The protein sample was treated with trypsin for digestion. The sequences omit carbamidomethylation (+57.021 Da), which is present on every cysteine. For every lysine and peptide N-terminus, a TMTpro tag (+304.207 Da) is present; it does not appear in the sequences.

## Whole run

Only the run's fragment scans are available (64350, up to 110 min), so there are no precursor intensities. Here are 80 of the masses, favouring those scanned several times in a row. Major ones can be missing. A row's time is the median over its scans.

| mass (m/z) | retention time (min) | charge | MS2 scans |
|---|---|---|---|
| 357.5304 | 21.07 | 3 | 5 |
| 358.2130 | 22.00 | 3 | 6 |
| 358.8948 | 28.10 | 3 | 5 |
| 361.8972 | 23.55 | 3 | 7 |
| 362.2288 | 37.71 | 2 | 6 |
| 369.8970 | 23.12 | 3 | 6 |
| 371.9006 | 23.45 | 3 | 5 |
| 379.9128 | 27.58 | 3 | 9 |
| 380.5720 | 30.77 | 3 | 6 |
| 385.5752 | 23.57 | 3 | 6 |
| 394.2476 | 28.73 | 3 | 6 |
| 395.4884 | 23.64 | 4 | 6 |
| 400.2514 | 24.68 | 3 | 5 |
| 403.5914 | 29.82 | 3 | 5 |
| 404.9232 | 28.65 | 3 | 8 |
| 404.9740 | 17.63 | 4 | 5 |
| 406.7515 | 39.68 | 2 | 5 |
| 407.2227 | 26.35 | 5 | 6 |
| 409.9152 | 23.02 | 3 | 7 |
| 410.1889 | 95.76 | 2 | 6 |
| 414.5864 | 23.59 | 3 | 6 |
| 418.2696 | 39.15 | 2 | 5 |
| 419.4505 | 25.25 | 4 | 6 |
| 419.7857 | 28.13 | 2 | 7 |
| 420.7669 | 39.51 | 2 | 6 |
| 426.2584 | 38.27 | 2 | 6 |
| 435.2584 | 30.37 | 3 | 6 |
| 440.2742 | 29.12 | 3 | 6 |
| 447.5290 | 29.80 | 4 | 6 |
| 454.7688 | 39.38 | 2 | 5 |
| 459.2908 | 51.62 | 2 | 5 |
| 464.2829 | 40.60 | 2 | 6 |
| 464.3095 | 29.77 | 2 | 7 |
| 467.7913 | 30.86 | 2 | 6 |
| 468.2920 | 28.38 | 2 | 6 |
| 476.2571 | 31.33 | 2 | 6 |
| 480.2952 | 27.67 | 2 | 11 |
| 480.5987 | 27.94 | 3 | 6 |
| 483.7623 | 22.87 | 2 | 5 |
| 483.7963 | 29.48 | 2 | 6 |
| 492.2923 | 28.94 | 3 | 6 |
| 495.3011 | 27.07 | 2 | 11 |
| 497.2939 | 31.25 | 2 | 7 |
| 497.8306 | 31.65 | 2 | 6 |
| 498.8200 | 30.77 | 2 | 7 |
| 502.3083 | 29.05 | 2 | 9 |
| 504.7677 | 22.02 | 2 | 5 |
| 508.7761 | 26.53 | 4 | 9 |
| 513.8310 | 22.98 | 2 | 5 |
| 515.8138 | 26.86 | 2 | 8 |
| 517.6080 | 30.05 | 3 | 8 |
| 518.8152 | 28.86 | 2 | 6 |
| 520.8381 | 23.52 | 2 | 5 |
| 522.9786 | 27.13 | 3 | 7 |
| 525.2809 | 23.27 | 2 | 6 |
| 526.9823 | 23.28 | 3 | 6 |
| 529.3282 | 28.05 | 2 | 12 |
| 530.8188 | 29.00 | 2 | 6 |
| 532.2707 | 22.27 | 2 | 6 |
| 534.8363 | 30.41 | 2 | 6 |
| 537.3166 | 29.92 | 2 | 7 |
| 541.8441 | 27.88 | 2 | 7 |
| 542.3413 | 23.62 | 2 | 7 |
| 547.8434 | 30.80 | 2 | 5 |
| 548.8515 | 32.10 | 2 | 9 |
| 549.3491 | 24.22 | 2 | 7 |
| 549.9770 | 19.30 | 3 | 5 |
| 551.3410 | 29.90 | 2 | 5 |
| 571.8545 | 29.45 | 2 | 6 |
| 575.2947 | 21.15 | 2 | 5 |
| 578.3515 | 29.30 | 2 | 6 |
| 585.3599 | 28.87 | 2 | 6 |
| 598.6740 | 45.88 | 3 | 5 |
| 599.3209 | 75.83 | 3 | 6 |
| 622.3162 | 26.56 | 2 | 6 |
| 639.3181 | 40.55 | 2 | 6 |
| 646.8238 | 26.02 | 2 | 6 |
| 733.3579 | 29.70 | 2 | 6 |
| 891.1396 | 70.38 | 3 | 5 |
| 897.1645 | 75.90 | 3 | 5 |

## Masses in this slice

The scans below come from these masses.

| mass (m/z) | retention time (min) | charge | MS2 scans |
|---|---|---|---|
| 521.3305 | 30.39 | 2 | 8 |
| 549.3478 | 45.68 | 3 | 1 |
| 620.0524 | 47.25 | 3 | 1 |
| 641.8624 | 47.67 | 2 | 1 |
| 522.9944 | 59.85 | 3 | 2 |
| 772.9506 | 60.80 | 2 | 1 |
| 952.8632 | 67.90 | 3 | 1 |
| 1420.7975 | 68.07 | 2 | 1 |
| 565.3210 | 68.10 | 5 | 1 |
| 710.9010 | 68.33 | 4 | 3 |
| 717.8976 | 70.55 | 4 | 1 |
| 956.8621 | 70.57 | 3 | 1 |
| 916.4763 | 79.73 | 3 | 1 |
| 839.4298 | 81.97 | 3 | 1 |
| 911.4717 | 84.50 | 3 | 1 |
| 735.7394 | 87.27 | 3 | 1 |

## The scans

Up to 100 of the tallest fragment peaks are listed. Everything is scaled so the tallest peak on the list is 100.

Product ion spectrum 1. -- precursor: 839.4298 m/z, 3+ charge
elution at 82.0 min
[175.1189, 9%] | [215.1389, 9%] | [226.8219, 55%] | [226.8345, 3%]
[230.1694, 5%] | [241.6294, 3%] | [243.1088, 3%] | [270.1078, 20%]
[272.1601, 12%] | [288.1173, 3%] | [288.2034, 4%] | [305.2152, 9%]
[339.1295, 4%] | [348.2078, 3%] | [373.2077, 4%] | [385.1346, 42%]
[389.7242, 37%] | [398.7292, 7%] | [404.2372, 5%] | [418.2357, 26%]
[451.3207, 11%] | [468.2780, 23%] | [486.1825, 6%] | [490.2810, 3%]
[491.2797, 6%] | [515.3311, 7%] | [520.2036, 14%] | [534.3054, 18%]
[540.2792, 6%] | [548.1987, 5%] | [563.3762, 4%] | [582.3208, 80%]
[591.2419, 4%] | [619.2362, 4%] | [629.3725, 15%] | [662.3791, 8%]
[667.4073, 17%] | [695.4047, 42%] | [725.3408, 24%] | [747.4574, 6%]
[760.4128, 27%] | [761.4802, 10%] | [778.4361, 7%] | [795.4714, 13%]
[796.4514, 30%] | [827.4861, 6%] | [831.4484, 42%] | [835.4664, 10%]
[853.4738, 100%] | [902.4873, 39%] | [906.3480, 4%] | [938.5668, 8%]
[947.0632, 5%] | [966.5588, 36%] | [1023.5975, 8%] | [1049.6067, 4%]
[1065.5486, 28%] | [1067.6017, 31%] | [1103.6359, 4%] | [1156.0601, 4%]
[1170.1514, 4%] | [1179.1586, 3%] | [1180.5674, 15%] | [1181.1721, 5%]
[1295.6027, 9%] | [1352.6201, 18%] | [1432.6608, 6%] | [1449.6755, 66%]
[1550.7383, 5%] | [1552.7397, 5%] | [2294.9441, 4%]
Fragment matches:
mz,ion
175.1189,y1 +R
288.2034,y2 +L
515.3311,y4 +QV
629.3725,y5 +N
760.4128,y6 +M
831.4484,y7 +A
902.4873,y8 +A
1065.5486,y9 +Y
1180.5674,y10 +D
1295.6027,y11 +D
1352.6201,y12 +G
1449.6755,y13 +P
725.3408,y13++
1550.7383,y14 +T
468.2780,b1 +Y
582.3208,b2 +N
695.4047,b3 +I
796.4514,b4 +T
853.4738,b5 +G
966.5588,b6 +I
1067.6017,b7 +T
1432.6608,y13-NH3
778.4361,b4-H2O
835.4664,b5-H2O
667.4073,a3
938.5668,a6
215.1389,int. IT
243.1088,int. NQ
270.1078,int. PGD
272.1601,int. ITG
373.2077,int. TGIT
385.1346,int. PGDD
548.1987,int. PGDDY
619.2362,int. PGDDYA
305.2152,whole tag
Assignment: YNITGITPGDDYAAMNQVLR
Estimated confidence: 0.99

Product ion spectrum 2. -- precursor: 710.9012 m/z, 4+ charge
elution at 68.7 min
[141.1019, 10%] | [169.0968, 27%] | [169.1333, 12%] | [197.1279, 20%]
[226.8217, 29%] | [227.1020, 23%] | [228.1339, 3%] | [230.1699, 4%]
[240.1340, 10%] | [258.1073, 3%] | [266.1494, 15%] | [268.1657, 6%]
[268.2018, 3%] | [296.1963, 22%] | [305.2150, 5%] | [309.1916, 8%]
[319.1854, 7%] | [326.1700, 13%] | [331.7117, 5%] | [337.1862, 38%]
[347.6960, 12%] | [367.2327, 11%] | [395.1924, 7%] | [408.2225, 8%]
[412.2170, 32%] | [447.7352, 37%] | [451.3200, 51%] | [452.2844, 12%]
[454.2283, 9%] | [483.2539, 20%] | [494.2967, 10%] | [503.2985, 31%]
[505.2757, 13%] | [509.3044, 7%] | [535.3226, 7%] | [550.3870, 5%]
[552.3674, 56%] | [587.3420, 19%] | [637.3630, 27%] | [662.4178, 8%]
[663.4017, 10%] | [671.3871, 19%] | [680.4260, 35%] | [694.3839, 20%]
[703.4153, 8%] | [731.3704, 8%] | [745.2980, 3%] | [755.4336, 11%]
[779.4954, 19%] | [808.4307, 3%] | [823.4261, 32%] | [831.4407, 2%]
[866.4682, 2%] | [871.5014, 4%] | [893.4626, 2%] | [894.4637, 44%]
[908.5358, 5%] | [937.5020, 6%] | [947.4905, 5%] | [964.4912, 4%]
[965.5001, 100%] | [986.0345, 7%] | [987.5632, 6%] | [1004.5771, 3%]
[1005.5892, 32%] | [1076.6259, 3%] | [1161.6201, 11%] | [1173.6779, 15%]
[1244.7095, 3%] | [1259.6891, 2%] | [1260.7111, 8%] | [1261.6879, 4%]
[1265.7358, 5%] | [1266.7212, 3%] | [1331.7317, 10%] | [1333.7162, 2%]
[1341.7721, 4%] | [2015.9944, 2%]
Fragment matches:
mz,ion
451.3200,y1 +K
552.3674,y2 +T
680.4260,y3 +Q
779.4954,y4 +V
908.5358,y5 +E
1005.5892,y6 +P
503.2985,y6++
1076.6259,y7 +A
1173.6779,y8 +P
587.3420,y8++
1244.7095,y9 +A
1341.7721,y10 +P
671.3871,y10++
755.4336,y12++ +PA
452.2844,b1 +F
509.3044,b2 +G
637.3630,b3 +Q
694.3839,b4 +G
823.4261,b5 +E
894.4637,b6 +A
965.5001,b7 +A
1161.6201,b9 +PV
1331.7317,b11 +VA
662.4178,y3-H2O
663.4017,y3-NH3
331.7117,y3-H2O++
494.2967,y6-H2O++
947.4905,b7-H2O
866.4682,a6
937.5020,a7
141.1019,int. AP-CO
169.0968,int. AP
169.1333,int. PV-CO
197.1279,int. PV
227.1020,int. PE
228.1339,int. VQ
240.1340,int. AAP
258.1073,int. GEA
266.1494,int. PAP
268.1657,int. APV
296.1963,int. PVV
326.1700,int. PEV
337.1862,int. APAP
367.2327,int. APVV
395.1924,int. PAPE
454.2283,int. PEVQ
505.2757,int. PAPAPA
535.3226,int. PVVAPA
305.2150,whole tag
Assignment: FGQGEAAPVVAPAPAPAPEVQTK
Estimated confidence: 0.99

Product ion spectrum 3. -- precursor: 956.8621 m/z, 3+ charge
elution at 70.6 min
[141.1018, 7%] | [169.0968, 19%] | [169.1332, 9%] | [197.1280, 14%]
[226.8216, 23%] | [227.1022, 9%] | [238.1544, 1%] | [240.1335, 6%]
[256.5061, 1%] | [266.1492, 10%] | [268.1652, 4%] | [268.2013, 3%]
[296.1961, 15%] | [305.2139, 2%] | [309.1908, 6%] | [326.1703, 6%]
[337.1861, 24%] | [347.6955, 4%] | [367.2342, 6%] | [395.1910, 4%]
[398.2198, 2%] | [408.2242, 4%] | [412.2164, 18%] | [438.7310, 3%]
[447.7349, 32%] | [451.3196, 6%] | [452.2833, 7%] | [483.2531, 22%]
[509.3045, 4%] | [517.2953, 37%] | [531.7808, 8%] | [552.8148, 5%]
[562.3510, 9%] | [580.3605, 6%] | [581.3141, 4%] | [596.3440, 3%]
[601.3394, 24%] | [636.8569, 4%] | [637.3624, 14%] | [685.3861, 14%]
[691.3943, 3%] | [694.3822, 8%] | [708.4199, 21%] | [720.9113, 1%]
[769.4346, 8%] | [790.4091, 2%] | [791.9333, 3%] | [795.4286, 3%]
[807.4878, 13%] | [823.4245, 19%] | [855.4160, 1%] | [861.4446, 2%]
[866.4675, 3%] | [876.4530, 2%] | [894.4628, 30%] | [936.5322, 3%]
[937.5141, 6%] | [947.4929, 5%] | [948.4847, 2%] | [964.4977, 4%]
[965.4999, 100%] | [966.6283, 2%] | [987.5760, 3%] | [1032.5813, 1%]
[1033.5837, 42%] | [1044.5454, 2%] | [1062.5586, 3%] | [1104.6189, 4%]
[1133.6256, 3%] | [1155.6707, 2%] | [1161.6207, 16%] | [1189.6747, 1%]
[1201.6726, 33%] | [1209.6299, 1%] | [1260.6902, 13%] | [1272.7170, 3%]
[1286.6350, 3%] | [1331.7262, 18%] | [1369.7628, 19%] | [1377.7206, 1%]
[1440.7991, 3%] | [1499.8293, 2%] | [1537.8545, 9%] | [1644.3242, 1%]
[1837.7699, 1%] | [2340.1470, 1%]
Relative to scan 2, the neutral mass is about 27.99 Da heavier. Shared peaks include that scan's b3, b4, b5, b6, b7, b9, b11 and y1. Moved by the same mass: scan 2's y2 to 580.3605, y3 to 708.4199, y4 to 807.4878, y5 to 936.5322, y6 to 1033.5837.
Fragment matches:
mz,ion
451.3196,y1 +K
580.3605,y2 +T(+27.99)
708.4199,y3 +Q
807.4878,y4 +V
936.5322,y5 +E
1033.5837,y6 +P
517.2953,y6++
1104.6189,y7 +A
552.8148,y7++
1201.6726,y8 +P
601.3394,y8++
1272.7170,y9 +A
636.8569,y9++
1369.7628,y10 +P
685.3861,y10++
1440.7991,y11 +A
1537.8545,y12 +P
769.4346,y12++
452.2833,b1 +F
509.3045,b2 +G
637.3624,b3 +Q
694.3822,b4 +G
823.4245,b5 +E
894.4628,b6 +A
965.4999,b7 +A
1062.5586,b8 +P
1161.6207,b9 +V
1260.6902,b10 +V
1331.7262,b11 +A
1499.8293,b13 +PA
562.3510,y2-H2O
691.3943,y3-NH3
876.4530,b6-H2O
947.4929,b7-H2O
1044.5454,b8-H2O
795.4286,a5
866.4675,a6
1133.6256,a9
141.1018,int. AP-CO
169.0968,int. AP
169.1332,int. PV-CO
197.1280,int. PV
227.1022,int. PE
240.1335,int. AAP
266.1492,int. PAP
268.1652,int. APV
296.1961,int. PVV
326.1703,int. PEV
337.1861,int. APAP
367.2342,int. APVV
395.1910,int. PAPE
305.2139,whole tag
Assignment: FGQGEAAPVVAPAPAPAPEVQT(+27.99)K
Estimated confidence: 0.90

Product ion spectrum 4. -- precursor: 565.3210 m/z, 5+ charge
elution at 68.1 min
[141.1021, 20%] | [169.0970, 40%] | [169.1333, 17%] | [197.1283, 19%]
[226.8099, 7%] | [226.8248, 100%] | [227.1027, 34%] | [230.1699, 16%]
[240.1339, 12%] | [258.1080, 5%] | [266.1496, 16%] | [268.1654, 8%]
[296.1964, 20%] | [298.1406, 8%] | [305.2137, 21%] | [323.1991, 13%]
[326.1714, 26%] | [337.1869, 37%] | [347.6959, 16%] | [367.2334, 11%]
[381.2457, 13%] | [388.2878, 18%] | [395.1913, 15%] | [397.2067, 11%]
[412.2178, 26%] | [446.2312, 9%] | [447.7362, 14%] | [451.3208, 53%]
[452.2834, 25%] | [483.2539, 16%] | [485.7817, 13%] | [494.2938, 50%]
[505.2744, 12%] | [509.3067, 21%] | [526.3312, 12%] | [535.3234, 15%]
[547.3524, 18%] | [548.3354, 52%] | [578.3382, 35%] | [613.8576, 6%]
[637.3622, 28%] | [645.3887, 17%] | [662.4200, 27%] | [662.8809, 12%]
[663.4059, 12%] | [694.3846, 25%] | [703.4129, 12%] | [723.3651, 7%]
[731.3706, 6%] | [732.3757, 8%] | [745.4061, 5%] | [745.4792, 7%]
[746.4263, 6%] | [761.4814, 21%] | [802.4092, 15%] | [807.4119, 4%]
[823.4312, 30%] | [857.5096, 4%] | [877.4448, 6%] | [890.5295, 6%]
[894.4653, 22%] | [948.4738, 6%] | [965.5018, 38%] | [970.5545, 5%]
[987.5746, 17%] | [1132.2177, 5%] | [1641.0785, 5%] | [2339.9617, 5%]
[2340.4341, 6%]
Relative to scan 2, this peptide measures about 18.01 Da lighter. Shared peaks include that scan's b1, b2, b3, b4, b5, b6, b7 and y1. Shifted by that mass, divided by the ion's charge: that scan's y3 to 662.4200, y4 to 761.4814, y5 to 890.5295, y6 to 987.5746, y6++ to 494.2938.
Fragment matches:
mz,ion
451.3208,y1 +K
662.4200,y3 +QT(-18.01)
761.4814,y4 +V
381.2457,y4++
890.5295,y5 +E
987.5746,y6 +P
494.2938,y6++
578.3382,y8++ +PA
613.8576,y9++ +A
746.4263,y12++ +PAP
452.2834,b1 +F
509.3067,b2 +G
637.3622,b3 +Q
694.3846,b4 +G
823.4312,b5 +E
894.4653,b6 +A
965.5018,b7 +A
645.3887,y3-NH3
323.1991,y3-NH3++
970.5545,y6-NH3
485.7817,y6-NH3++
877.4448,b6-NH3
948.4738,b7-NH3
240.1339,int. AAP
258.1080,int. GEA
266.1496,int. PAP
268.1654,int. APV
296.1964,int. PVV
298.1406,int. APE
326.1714,int. PEV
337.1869,int. APAP
367.2334,int. APVV
395.1913,int. PAPE
397.2067,int. APEV
505.2744,int. PAPAPA
535.3234,int. PVVAPA
305.2137,whole tag
Assignment: FGQGEAAPVVAPAPAPAPEVQT(-18.01)K
Estimated confidence: 0.85

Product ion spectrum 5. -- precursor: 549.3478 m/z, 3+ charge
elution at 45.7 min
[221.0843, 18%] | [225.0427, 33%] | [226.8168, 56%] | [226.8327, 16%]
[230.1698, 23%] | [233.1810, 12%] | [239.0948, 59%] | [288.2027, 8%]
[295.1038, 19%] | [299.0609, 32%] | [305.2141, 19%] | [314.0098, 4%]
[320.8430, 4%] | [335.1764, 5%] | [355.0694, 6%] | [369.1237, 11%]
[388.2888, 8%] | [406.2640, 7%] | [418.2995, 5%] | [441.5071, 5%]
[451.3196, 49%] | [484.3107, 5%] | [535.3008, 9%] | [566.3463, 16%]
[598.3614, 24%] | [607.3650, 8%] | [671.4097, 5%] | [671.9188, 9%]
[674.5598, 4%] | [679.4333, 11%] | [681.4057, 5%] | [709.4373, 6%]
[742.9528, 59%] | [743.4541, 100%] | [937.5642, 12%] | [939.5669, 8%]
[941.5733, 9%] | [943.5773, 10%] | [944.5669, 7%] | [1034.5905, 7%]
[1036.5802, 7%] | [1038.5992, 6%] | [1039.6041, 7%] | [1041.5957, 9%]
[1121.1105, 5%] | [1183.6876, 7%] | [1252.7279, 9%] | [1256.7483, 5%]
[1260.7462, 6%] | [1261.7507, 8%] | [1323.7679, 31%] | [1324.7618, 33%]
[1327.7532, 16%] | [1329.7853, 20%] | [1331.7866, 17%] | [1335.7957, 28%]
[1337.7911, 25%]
Fragment matches: nothing assigned
Assignment: no peptide assigned

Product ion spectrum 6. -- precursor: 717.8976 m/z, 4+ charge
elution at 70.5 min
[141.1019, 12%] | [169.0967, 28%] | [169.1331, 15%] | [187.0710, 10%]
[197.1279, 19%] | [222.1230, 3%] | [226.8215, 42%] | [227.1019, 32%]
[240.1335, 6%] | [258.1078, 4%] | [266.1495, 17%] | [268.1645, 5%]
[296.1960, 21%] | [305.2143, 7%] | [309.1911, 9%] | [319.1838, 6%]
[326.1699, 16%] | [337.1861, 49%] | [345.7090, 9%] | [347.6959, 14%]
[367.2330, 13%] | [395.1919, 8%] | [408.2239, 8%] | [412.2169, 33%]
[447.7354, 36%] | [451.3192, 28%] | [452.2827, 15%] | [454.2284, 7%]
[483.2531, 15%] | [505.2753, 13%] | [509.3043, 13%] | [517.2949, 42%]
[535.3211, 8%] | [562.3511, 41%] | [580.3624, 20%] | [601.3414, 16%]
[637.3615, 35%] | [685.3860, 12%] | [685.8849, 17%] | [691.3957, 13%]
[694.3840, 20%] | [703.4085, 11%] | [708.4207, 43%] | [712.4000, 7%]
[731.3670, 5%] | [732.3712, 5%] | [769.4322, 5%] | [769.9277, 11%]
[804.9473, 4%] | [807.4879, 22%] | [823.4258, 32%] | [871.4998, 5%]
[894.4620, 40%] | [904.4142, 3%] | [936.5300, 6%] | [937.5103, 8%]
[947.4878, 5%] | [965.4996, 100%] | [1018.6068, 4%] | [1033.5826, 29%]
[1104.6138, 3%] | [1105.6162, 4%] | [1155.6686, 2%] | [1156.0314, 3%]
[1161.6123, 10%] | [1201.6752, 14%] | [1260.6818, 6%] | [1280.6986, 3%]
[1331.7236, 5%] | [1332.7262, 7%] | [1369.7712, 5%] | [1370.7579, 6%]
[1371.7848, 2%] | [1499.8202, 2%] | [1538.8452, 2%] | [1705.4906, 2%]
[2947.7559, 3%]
The same neutral mass as scan 3, at another charge and at about the same time. Recurring here: that scan's y6, y6++, y7, y8, y8++, y10, y10++ and y12++.
Fragment matches:
mz,ion
451.3192,y1 +K
580.3624,y2 +T(+27.99)
708.4207,y3 +Q
807.4879,y4 +V
936.5300,y5 +E
1033.5826,y6 +P
517.2949,y6++
1104.6138,y7 +A
1201.6752,y8 +P
601.3414,y8++
1369.7712,y10 +PA
685.3860,y10++
769.4322,y12++ +PA
804.9473,y13++ +A
452.2827,b1 +F
509.3043,b2 +G
637.3615,b3 +Q
694.3840,b4 +G
823.4258,b5 +E
894.4620,b6 +A
965.4996,b7 +A
1161.6123,b9 +PV
1260.6818,b10 +V
1331.7236,b11 +A
1499.8202,b13 +PA
562.3511,y2-H2O
691.3957,y3-NH3
345.7090,y3-H2O++
947.4878,b7-H2O
937.5103,a7
141.1019,int. AP-CO
169.0967,int. AP
169.1331,int. PV-CO
187.0710,int. GE
197.1279,int. PV
227.1019,int. PE
240.1335,int. AAP
258.1078,int. QT(+27.99)
266.1495,int. PAP
268.1645,int. APV
296.1960,int. PVV
326.1699,int. PEV
337.1861,int. APAP
367.2330,int. APVV
395.1919,int. PAPE
454.2284,int. PEVQ
505.2753,int. PAPAPA
535.3211,int. PVVAPA
305.2143,whole tag
685.8849,y10++ isotope
1105.6162,y7 isotope
1332.7262,b11 isotope
Assignment: FGQGEAAPVVAPAPAPAPEVQT(+27.99)K
Estimated confidence: 0.90

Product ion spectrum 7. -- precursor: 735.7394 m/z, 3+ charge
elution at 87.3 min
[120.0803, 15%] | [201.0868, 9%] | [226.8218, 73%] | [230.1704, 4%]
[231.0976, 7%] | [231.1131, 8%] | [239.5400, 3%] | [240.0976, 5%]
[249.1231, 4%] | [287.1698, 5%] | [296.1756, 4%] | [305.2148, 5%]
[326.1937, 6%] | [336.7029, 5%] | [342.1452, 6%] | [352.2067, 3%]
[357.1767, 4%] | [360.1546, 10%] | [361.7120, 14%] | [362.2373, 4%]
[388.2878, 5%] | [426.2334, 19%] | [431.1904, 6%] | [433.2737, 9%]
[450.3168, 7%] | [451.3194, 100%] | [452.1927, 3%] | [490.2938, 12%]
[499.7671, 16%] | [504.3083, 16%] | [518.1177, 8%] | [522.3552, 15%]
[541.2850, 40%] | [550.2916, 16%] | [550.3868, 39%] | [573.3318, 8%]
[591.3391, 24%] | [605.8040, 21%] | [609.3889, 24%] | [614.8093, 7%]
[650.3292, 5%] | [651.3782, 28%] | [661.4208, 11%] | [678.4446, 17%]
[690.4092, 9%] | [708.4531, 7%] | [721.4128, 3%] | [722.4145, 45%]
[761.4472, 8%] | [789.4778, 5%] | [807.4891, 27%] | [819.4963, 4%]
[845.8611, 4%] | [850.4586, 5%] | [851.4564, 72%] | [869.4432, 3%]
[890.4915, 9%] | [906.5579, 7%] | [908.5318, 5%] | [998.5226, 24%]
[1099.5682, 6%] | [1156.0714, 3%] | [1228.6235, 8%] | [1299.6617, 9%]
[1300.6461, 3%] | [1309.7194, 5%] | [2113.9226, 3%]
Fragment matches:
mz,ion
451.3194,y1 +K
550.3868,y2 +V
678.4446,y3 +Q
807.4891,y4 +E
906.5579,y5 +V
433.2737,b1 +Q
504.3083,b2 +A
651.3782,b3 +F
722.4145,b4 +A
851.4564,b5 +E
998.5226,b6 +F
1099.5682,b7 +T
1228.6235,b8 +E
1299.6617,b9 +A
661.4208,y3-NH3
789.4778,y4-H2O
201.0868,int. AE
231.0976,int. TE
231.1131,int. FT-H2O
249.1231,int. FT
357.1767,int. VEQ
120.0803,imm(F)
305.2148,whole tag
Assignment: QAFAEFTEAVEQVK
Estimated confidence: 0.99

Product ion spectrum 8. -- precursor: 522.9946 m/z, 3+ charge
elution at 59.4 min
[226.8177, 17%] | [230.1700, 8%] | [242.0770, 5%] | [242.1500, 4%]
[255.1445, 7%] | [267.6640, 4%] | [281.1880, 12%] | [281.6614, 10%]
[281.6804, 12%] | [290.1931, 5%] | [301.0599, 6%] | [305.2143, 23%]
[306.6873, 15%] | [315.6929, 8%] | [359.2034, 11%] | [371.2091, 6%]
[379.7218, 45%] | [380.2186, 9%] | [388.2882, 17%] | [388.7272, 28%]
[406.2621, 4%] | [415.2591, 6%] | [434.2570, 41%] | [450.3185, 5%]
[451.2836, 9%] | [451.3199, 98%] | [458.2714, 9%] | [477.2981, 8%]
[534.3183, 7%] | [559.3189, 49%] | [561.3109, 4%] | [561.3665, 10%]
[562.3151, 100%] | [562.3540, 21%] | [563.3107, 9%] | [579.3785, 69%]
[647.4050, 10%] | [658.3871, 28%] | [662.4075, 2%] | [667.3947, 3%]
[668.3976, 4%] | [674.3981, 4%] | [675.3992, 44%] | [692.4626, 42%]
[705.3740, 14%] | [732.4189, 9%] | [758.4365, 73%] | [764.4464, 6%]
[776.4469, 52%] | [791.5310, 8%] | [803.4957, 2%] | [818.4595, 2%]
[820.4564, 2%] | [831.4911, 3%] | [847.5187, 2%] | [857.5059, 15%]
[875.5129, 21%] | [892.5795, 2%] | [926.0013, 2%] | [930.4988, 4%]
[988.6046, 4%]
Fragment matches:
mz,ion
451.3199,y1 +K
579.3785,y2 +Q
290.1931,y2++
692.4626,y3 +I
791.5310,y4 +V
892.5795,y5 +T
434.2570,b1 +E
562.3151,b2 +Q
675.3992,b3 +I
776.4469,b4 +T
875.5129,b5 +V
988.6046,b6 +I
561.3665,y2-H2O
562.3540,y2-NH3
281.6804,y2-NH3++
758.4365,b4-H2O
857.5059,b5-H2O
406.2621,a1
534.3183,a2
647.4050,a3
847.5187,a5
242.1500,int. QI
305.2143,whole tag
Assignment: EQITVIQK
Estimated confidence: 0.99
Likely interfering peptide: GLDDLAKPSEK (4+, m/z 522.06): y3 667.3947, b4 705.3740, y4 764.4464, b5 818.4595

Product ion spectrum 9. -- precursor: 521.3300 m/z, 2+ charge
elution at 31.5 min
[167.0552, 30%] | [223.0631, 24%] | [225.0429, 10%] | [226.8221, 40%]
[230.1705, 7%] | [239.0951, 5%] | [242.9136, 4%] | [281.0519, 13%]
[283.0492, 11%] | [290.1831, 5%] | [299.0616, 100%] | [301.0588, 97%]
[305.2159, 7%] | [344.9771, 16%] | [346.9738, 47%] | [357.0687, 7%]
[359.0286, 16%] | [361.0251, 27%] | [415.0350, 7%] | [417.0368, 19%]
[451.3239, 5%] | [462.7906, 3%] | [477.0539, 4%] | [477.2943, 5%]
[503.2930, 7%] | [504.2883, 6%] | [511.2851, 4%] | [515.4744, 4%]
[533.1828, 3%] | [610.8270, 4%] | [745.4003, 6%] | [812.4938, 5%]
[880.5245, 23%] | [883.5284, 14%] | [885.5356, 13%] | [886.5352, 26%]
Fragment matches: nothing assigned
Assignment: unassigned

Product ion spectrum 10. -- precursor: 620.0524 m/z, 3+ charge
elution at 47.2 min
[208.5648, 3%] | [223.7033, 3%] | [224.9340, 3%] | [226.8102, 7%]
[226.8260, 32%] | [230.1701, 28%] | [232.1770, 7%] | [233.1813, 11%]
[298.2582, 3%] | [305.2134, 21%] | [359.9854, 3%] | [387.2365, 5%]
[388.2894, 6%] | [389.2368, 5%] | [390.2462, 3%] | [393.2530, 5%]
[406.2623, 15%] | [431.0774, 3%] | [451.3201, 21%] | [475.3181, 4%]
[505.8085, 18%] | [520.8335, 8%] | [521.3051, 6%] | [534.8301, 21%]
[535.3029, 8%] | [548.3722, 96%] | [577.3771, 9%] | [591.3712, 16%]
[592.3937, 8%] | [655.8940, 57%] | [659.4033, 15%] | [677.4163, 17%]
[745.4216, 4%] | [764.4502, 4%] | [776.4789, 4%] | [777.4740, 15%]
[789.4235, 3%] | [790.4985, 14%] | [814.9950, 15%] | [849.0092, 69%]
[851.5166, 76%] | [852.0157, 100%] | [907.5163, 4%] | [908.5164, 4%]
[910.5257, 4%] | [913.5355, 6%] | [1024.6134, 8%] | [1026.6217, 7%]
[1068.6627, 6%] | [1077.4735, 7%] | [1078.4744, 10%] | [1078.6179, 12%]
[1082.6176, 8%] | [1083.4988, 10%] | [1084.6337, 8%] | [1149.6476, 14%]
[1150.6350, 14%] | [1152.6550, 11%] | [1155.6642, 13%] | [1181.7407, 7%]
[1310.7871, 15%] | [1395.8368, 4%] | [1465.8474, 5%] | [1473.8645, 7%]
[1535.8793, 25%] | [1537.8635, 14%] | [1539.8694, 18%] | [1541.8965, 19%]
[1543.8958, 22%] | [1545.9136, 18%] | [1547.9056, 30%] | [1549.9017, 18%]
Fragment matches:
mz,ion
451.3201,y1 +K
548.3722,y2 +P
677.4163,y3 +E
790.4985,y4 +I
406.2623,b1 +T
535.3029,b2 +E
1068.6627,b4 +TK
534.8301,b4++
1181.7407,b5 +I
591.3712,b5++
1310.7871,b6 +E
655.8940,b6++
659.4033,y3-H2O
387.2365,y4-NH3++
776.4789,int. ETKI
305.2134,whole tag
Assignment: TETKIEPK
Estimated confidence: 0.99

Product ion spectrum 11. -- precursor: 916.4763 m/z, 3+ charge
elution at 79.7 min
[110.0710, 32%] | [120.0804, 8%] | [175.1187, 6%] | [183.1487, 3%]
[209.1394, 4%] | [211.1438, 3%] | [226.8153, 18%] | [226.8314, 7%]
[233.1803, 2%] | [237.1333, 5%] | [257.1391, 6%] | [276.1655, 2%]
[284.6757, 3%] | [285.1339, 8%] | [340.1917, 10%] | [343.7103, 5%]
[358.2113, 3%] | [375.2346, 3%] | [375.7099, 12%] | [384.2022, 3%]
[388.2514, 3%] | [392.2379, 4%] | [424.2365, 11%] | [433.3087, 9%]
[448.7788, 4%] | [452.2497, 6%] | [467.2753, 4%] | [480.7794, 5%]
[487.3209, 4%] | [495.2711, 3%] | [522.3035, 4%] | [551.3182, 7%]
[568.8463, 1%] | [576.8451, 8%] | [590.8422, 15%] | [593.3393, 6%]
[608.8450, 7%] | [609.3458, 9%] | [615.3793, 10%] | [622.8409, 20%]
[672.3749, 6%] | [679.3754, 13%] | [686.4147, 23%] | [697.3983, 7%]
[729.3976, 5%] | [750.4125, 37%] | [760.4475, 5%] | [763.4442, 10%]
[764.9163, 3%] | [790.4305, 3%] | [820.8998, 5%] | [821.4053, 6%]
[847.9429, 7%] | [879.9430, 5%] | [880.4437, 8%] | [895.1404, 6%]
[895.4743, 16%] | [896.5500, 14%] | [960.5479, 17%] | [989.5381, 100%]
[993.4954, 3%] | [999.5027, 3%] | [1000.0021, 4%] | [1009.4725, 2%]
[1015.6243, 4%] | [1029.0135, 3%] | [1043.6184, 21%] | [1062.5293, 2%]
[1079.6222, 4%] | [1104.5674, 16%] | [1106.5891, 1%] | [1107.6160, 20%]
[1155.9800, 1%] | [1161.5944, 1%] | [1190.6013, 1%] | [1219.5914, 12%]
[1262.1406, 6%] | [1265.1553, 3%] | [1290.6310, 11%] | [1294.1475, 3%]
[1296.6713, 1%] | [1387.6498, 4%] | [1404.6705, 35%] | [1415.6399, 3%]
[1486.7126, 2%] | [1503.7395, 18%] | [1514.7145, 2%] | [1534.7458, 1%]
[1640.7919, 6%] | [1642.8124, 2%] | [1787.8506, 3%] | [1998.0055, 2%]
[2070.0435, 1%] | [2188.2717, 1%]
Fragment matches:
mz,ion
175.1187,y1 +R
276.1655,y2 +T
375.2346,y3 +V
522.3035,y4 +F
593.3393,y5 +A
763.4442,y7 +AV
989.5381,y9 +PE
495.2711,y9++
1104.5674,y10 +D
1219.5914,y11 +D
1290.6310,y12 +A
1404.6705,y13 +N
1503.7395,y14 +V
1640.7919,y15 +H
820.8998,y15++
1998.0055,y18 +PIF
999.5027,y18++
452.2497,b1 +M(+15.99)
551.3182,b2 +V
679.3754,b3 +Q
750.4125,b4 +A
960.5479,b6 +PI
1107.6160,b7 +F
622.8409,b8++ +H
672.3749,b9++ +V
729.3976,b10++ +N
764.9163,b11++ +A
879.9430,b13++ +DD
358.2113,y3-NH3
1387.6498,y13-NH3
1486.7126,y14-NH3
487.3209,b2-CH4SO
615.3793,b3-CH4SO
686.4147,b4-CH4SO
896.5500,b6-CH4SO
1043.6184,b7-CH4SO
1079.6222,a7
895.1404,precursor-CH4SO+++
183.1487,int. PI-CO
209.1394,int. HV-CO
211.1438,int. PI
237.1333,int. HV
257.1391,int. FH-CO
285.1339,int. FH
384.2022,int. FHV
110.0710,imm(H)
120.0804,imm(F)
821.4053,y15++ isotope
880.4437,b13++ isotope
895.4743,precursor-CH4SO+++ isotope
1000.0021,y18++ isotope
Assignment: M(+15.99)VQAPIFHVNADDPEAVAFVTR
Estimated confidence: 0.99

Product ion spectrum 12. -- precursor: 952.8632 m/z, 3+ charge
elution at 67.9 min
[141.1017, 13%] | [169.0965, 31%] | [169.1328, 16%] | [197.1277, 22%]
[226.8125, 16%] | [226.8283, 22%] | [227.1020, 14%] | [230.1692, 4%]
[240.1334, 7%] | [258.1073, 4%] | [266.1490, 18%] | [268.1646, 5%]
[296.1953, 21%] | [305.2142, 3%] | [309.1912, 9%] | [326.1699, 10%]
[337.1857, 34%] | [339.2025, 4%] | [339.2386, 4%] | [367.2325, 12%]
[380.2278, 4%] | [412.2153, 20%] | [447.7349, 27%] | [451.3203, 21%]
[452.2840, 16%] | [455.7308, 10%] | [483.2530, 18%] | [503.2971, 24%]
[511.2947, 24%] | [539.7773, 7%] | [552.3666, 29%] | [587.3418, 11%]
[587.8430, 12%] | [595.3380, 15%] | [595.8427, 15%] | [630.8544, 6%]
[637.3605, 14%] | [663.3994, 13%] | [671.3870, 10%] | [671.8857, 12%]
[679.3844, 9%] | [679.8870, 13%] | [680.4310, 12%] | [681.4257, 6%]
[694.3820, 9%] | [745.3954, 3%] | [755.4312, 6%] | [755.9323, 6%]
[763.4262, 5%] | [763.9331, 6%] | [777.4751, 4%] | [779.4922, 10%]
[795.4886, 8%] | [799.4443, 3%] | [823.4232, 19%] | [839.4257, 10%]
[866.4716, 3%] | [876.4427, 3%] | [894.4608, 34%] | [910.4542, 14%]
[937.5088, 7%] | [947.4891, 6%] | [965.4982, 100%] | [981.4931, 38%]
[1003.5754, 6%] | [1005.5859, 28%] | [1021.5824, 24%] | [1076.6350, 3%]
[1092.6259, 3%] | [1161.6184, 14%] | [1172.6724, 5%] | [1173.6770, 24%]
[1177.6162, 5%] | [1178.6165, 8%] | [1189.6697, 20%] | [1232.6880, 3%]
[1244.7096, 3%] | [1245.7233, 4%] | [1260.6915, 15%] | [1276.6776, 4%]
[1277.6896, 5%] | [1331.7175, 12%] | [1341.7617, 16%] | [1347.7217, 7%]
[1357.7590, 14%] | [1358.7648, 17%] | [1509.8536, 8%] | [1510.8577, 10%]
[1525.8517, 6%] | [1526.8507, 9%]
Fragment matches:
mz,ion
451.3203,y1 +K
552.3666,y2 +T
680.4310,y3 +Q
779.4922,y4 +V
1005.5859,y6 +PE
503.2971,y6++
1173.6770,y8 +PA
587.3418,y8++
1244.7096,y9 +A
1341.7617,y10 +P
671.3870,y10++
1509.8536,y12 +PA
755.4312,y12++
452.2840,b1 +F
637.3605,b3 +GQ
694.3820,b4 +G
823.4232,b5 +E
894.4608,b6 +A
965.4982,b7 +A
1177.6162,b9 +P(+15.99)V
1276.6776,b10 +V
1347.7217,b11 +A
663.3994,y3-NH3
876.4427,b6-H2O
947.4891,b7-H2O
866.4716,a6
937.5088,a7
240.1334,int. APA
258.1073,int. GEA
266.1490,int. PAP
268.1646,int. VAP
326.1699,int. PEV
337.1857,int. APAP
339.2025,int. VAPA
367.2325,int. VVAP
305.2142,whole tag
587.8430,y8++ isotope
671.8857,y10++ isotope
755.9323,y12++ isotope
1245.7233,y9 isotope
1277.6896,b10 isotope
1510.8577,y12 isotope
Assignment: FGQGEAAP(+15.99)VVAPAPAPAPEVQTK
Estimated confidence: 0.40
Also possible: FGQGEAAPVVAPAP(+15.99)APAPEVQTK (0.15); FGQGEAAPVVAP(+15.99)APAPAPEVQTK (0.15)

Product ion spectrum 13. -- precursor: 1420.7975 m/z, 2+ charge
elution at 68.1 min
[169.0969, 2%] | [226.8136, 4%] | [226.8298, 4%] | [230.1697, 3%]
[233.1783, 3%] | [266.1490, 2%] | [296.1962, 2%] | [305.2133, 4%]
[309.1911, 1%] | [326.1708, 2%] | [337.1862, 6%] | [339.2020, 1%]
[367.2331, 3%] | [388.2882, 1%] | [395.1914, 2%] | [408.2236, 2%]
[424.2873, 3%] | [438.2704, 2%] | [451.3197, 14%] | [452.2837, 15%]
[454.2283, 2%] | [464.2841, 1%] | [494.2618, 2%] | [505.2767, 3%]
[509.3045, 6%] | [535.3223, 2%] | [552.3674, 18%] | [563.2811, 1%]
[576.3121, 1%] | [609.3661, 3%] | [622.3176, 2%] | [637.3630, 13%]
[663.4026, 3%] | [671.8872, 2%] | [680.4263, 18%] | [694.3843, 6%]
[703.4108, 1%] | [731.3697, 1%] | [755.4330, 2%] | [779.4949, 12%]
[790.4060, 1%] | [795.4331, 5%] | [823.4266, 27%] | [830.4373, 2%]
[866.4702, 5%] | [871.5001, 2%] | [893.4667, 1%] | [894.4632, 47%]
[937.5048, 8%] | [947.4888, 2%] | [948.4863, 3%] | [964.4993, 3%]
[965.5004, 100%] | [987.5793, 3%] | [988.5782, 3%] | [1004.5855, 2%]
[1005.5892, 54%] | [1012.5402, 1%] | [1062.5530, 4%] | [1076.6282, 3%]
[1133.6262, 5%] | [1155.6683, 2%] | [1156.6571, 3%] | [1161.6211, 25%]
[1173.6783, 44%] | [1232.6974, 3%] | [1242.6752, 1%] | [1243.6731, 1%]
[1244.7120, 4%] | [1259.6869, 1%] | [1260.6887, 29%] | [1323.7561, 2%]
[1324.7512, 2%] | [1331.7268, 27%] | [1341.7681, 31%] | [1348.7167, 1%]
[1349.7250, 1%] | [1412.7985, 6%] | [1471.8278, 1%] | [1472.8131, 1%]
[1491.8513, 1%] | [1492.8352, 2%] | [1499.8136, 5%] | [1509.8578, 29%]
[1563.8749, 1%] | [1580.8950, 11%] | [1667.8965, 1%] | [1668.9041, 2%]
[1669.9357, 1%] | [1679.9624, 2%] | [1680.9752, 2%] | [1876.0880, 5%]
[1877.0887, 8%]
Same neutral mass as scan 2, at another charge. The peaks in common include scan 2's y3, y4, y6, y7, y8, y9, y10 and y12++.
Fragment matches:
mz,ion
451.3197,y1 +K
552.3674,y2 +T
680.4263,y3 +Q
779.4949,y4 +V
1005.5892,y6 +PE
1076.6282,y7 +A
1173.6783,y8 +P
1244.7120,y9 +A
1341.7681,y10 +P
1412.7985,y11 +A
1509.8578,y12 +P
755.4330,y12++
1580.8950,y13 +A
1679.9624,y14 +V
1876.0880,y16 +PV
452.2837,b1 +F
509.3045,b2 +G
637.3630,b3 +Q
694.3843,b4 +G
823.4266,b5 +E
894.4632,b6 +A
965.5004,b7 +A
1062.5530,b8 +P
1161.6211,b9 +V
1260.6887,b10 +V
1331.7268,b11 +A
1499.8136,b13 +PA
1667.8965,b15 +PA
663.4026,y3-NH3
987.5793,y6-H2O
1155.6683,y8-H2O
1156.6571,y8-NH3
1323.7561,y10-H2O
1324.7512,y10-NH3
1491.8513,y12-H2O
1492.8352,y12-NH3
1563.8749,y13-NH3
947.4888,b7-H2O
1242.6752,b10-H2O
1243.6731,b10-NH3
424.2873,a1
609.3661,a3
795.4331,a5
866.4702,a6
937.5048,a7
1133.6262,a9
1232.6974,a10
1471.8278,a13
169.0969,int. AP
266.1490,int. PAP
296.1962,int. PVV
326.1708,int. PEV
337.1862,int. APAP
339.2020,int. AAPV
367.2331,int. APVV
395.1914,int. PAPE
454.2283,int. PEVQ
464.2841,int. PVVAP
494.2618,int. PAPEV
505.2767,int. PAPAPA
535.3223,int. PVVAPA
563.2811,int. PAPAPE
622.3176,int. PAPEVQ
305.2133,whole tag
948.4863,b7-H2O isotope
988.5782,y6-H2O isotope
1668.9041,b15 isotope
1680.9752,y14 isotope
1877.0887,y16 isotope
Assignment: FGQGEAAPVVAPAPAPAPEVQTK
Estimated confidence: 0.99

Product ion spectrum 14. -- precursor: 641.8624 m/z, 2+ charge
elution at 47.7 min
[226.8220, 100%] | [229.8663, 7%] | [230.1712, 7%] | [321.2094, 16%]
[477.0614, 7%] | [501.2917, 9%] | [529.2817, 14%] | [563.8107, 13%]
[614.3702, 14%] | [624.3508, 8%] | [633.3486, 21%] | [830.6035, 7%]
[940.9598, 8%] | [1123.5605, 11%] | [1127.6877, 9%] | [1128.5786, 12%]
Fragment matches: nothing assigned
Assignment: no confident match

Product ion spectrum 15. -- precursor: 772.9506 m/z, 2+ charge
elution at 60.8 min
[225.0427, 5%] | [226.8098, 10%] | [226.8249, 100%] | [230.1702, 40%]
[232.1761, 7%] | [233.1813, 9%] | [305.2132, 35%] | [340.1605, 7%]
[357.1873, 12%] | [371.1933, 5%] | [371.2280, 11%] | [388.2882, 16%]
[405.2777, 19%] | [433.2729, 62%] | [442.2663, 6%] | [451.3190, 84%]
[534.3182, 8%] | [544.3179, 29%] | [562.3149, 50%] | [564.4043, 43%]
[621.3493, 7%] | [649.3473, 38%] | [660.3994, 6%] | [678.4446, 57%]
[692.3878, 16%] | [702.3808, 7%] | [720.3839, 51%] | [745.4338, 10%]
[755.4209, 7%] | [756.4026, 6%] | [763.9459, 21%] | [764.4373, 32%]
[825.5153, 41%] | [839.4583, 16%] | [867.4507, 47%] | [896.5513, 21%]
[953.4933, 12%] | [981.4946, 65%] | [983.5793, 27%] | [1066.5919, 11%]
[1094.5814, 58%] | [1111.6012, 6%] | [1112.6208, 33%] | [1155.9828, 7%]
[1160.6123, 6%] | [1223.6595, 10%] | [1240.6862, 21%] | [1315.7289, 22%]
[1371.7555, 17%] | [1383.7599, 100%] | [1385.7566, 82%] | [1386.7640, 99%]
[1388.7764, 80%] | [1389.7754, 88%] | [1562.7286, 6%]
Fragment matches:
mz,ion
451.3190,y1 +K
564.4043,y2 +L
678.4446,y3 +N
825.5153,y4 +F
896.5513,y5 +A
983.5793,y6 +S
1112.6208,y7 +E
433.2729,b1 +Q
562.3149,b2 +E
649.3473,b3 +S
720.3839,b4 +A
867.4507,b5 +F
981.4946,b6 +N
1094.5814,b7 +L
405.2777,a1
534.3182,a2
621.3493,a3
692.3878,a4
839.4583,a5
953.4933,a6
763.9459,precursor-H2O++
764.4373,precursor-NH3++
305.2132,whole tag
Assignment: QESAFNLK
Estimated confidence: 0.99

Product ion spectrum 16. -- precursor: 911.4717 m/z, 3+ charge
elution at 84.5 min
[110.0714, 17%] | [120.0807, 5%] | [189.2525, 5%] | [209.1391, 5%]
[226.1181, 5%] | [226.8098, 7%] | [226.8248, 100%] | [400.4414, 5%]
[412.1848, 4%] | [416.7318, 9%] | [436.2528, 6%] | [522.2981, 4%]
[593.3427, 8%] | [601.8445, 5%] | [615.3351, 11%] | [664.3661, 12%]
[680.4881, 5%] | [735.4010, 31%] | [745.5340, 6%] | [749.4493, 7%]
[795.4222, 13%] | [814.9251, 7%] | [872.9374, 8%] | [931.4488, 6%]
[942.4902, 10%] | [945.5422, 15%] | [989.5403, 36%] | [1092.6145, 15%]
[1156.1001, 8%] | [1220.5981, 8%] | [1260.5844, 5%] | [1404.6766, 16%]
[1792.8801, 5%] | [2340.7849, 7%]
Against scan 11, this peptide measures about 15.01 Da lighter. The peaks in common include that scan's y4, y5, y9 and y13. Moved by the same mass, divided by the ion's charge: that scan's b3 to 664.3661, b4 to 735.4010, b6 to 945.5422, b7 to 1092.6145, b8++ to 615.3351.
Fragment matches:
mz,ion
522.2981,y4
593.3427,y5 +A
989.5403,y9
1404.6766,y13
436.2528,b1 +M
664.3661,b3 +VQ(+0.98)
735.4010,b4 +A
945.5422,b6 +PI
1092.6145,b7 +F
615.3351,b8++ +H
814.9251,b12++
1220.5981,b20-NH3++
110.0714,imm(H)
120.0807,imm(F)
Assignment: MVQ(+0.98)APIFHVNADDPEAVAFVTR
Estimated confidence: 0.95

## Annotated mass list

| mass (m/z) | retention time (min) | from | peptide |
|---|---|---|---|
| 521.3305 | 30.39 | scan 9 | unknown |
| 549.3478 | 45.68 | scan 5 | unknown |
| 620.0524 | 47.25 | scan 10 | TETKIEPK |
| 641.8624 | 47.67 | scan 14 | unknown |
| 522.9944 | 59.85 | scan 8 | EQITVIQK |
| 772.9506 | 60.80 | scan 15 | QESAFNLK |
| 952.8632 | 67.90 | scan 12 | FGQGEAAP(+15.99)VVAPAPAPAPEVQTK (only a guess) |
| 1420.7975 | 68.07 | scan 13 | FGQGEAAPVVAPAPAPAPEVQTK |
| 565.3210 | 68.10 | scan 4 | FGQGEAAPVVAPAPAPAPEVQT(-18.01)K |
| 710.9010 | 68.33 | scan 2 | FGQGEAAPVVAPAPAPAPEVQTK |
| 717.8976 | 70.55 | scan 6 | FGQGEAAPVVAPAPAPAPEVQT(+27.99)K |
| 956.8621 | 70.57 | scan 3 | FGQGEAAPVVAPAPAPAPEVQT(+27.99)K |
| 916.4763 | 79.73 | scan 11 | M(+15.99)VQAPIFHVNADDPEAVAFVTR |
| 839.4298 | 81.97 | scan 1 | YNITGITPGDDYAAMNQVLR |
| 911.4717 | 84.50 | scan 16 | MVQ(+0.98)APIFHVNADDPEAVAFVTR |
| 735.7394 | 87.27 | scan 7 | QAFAEFTEAVEQVK |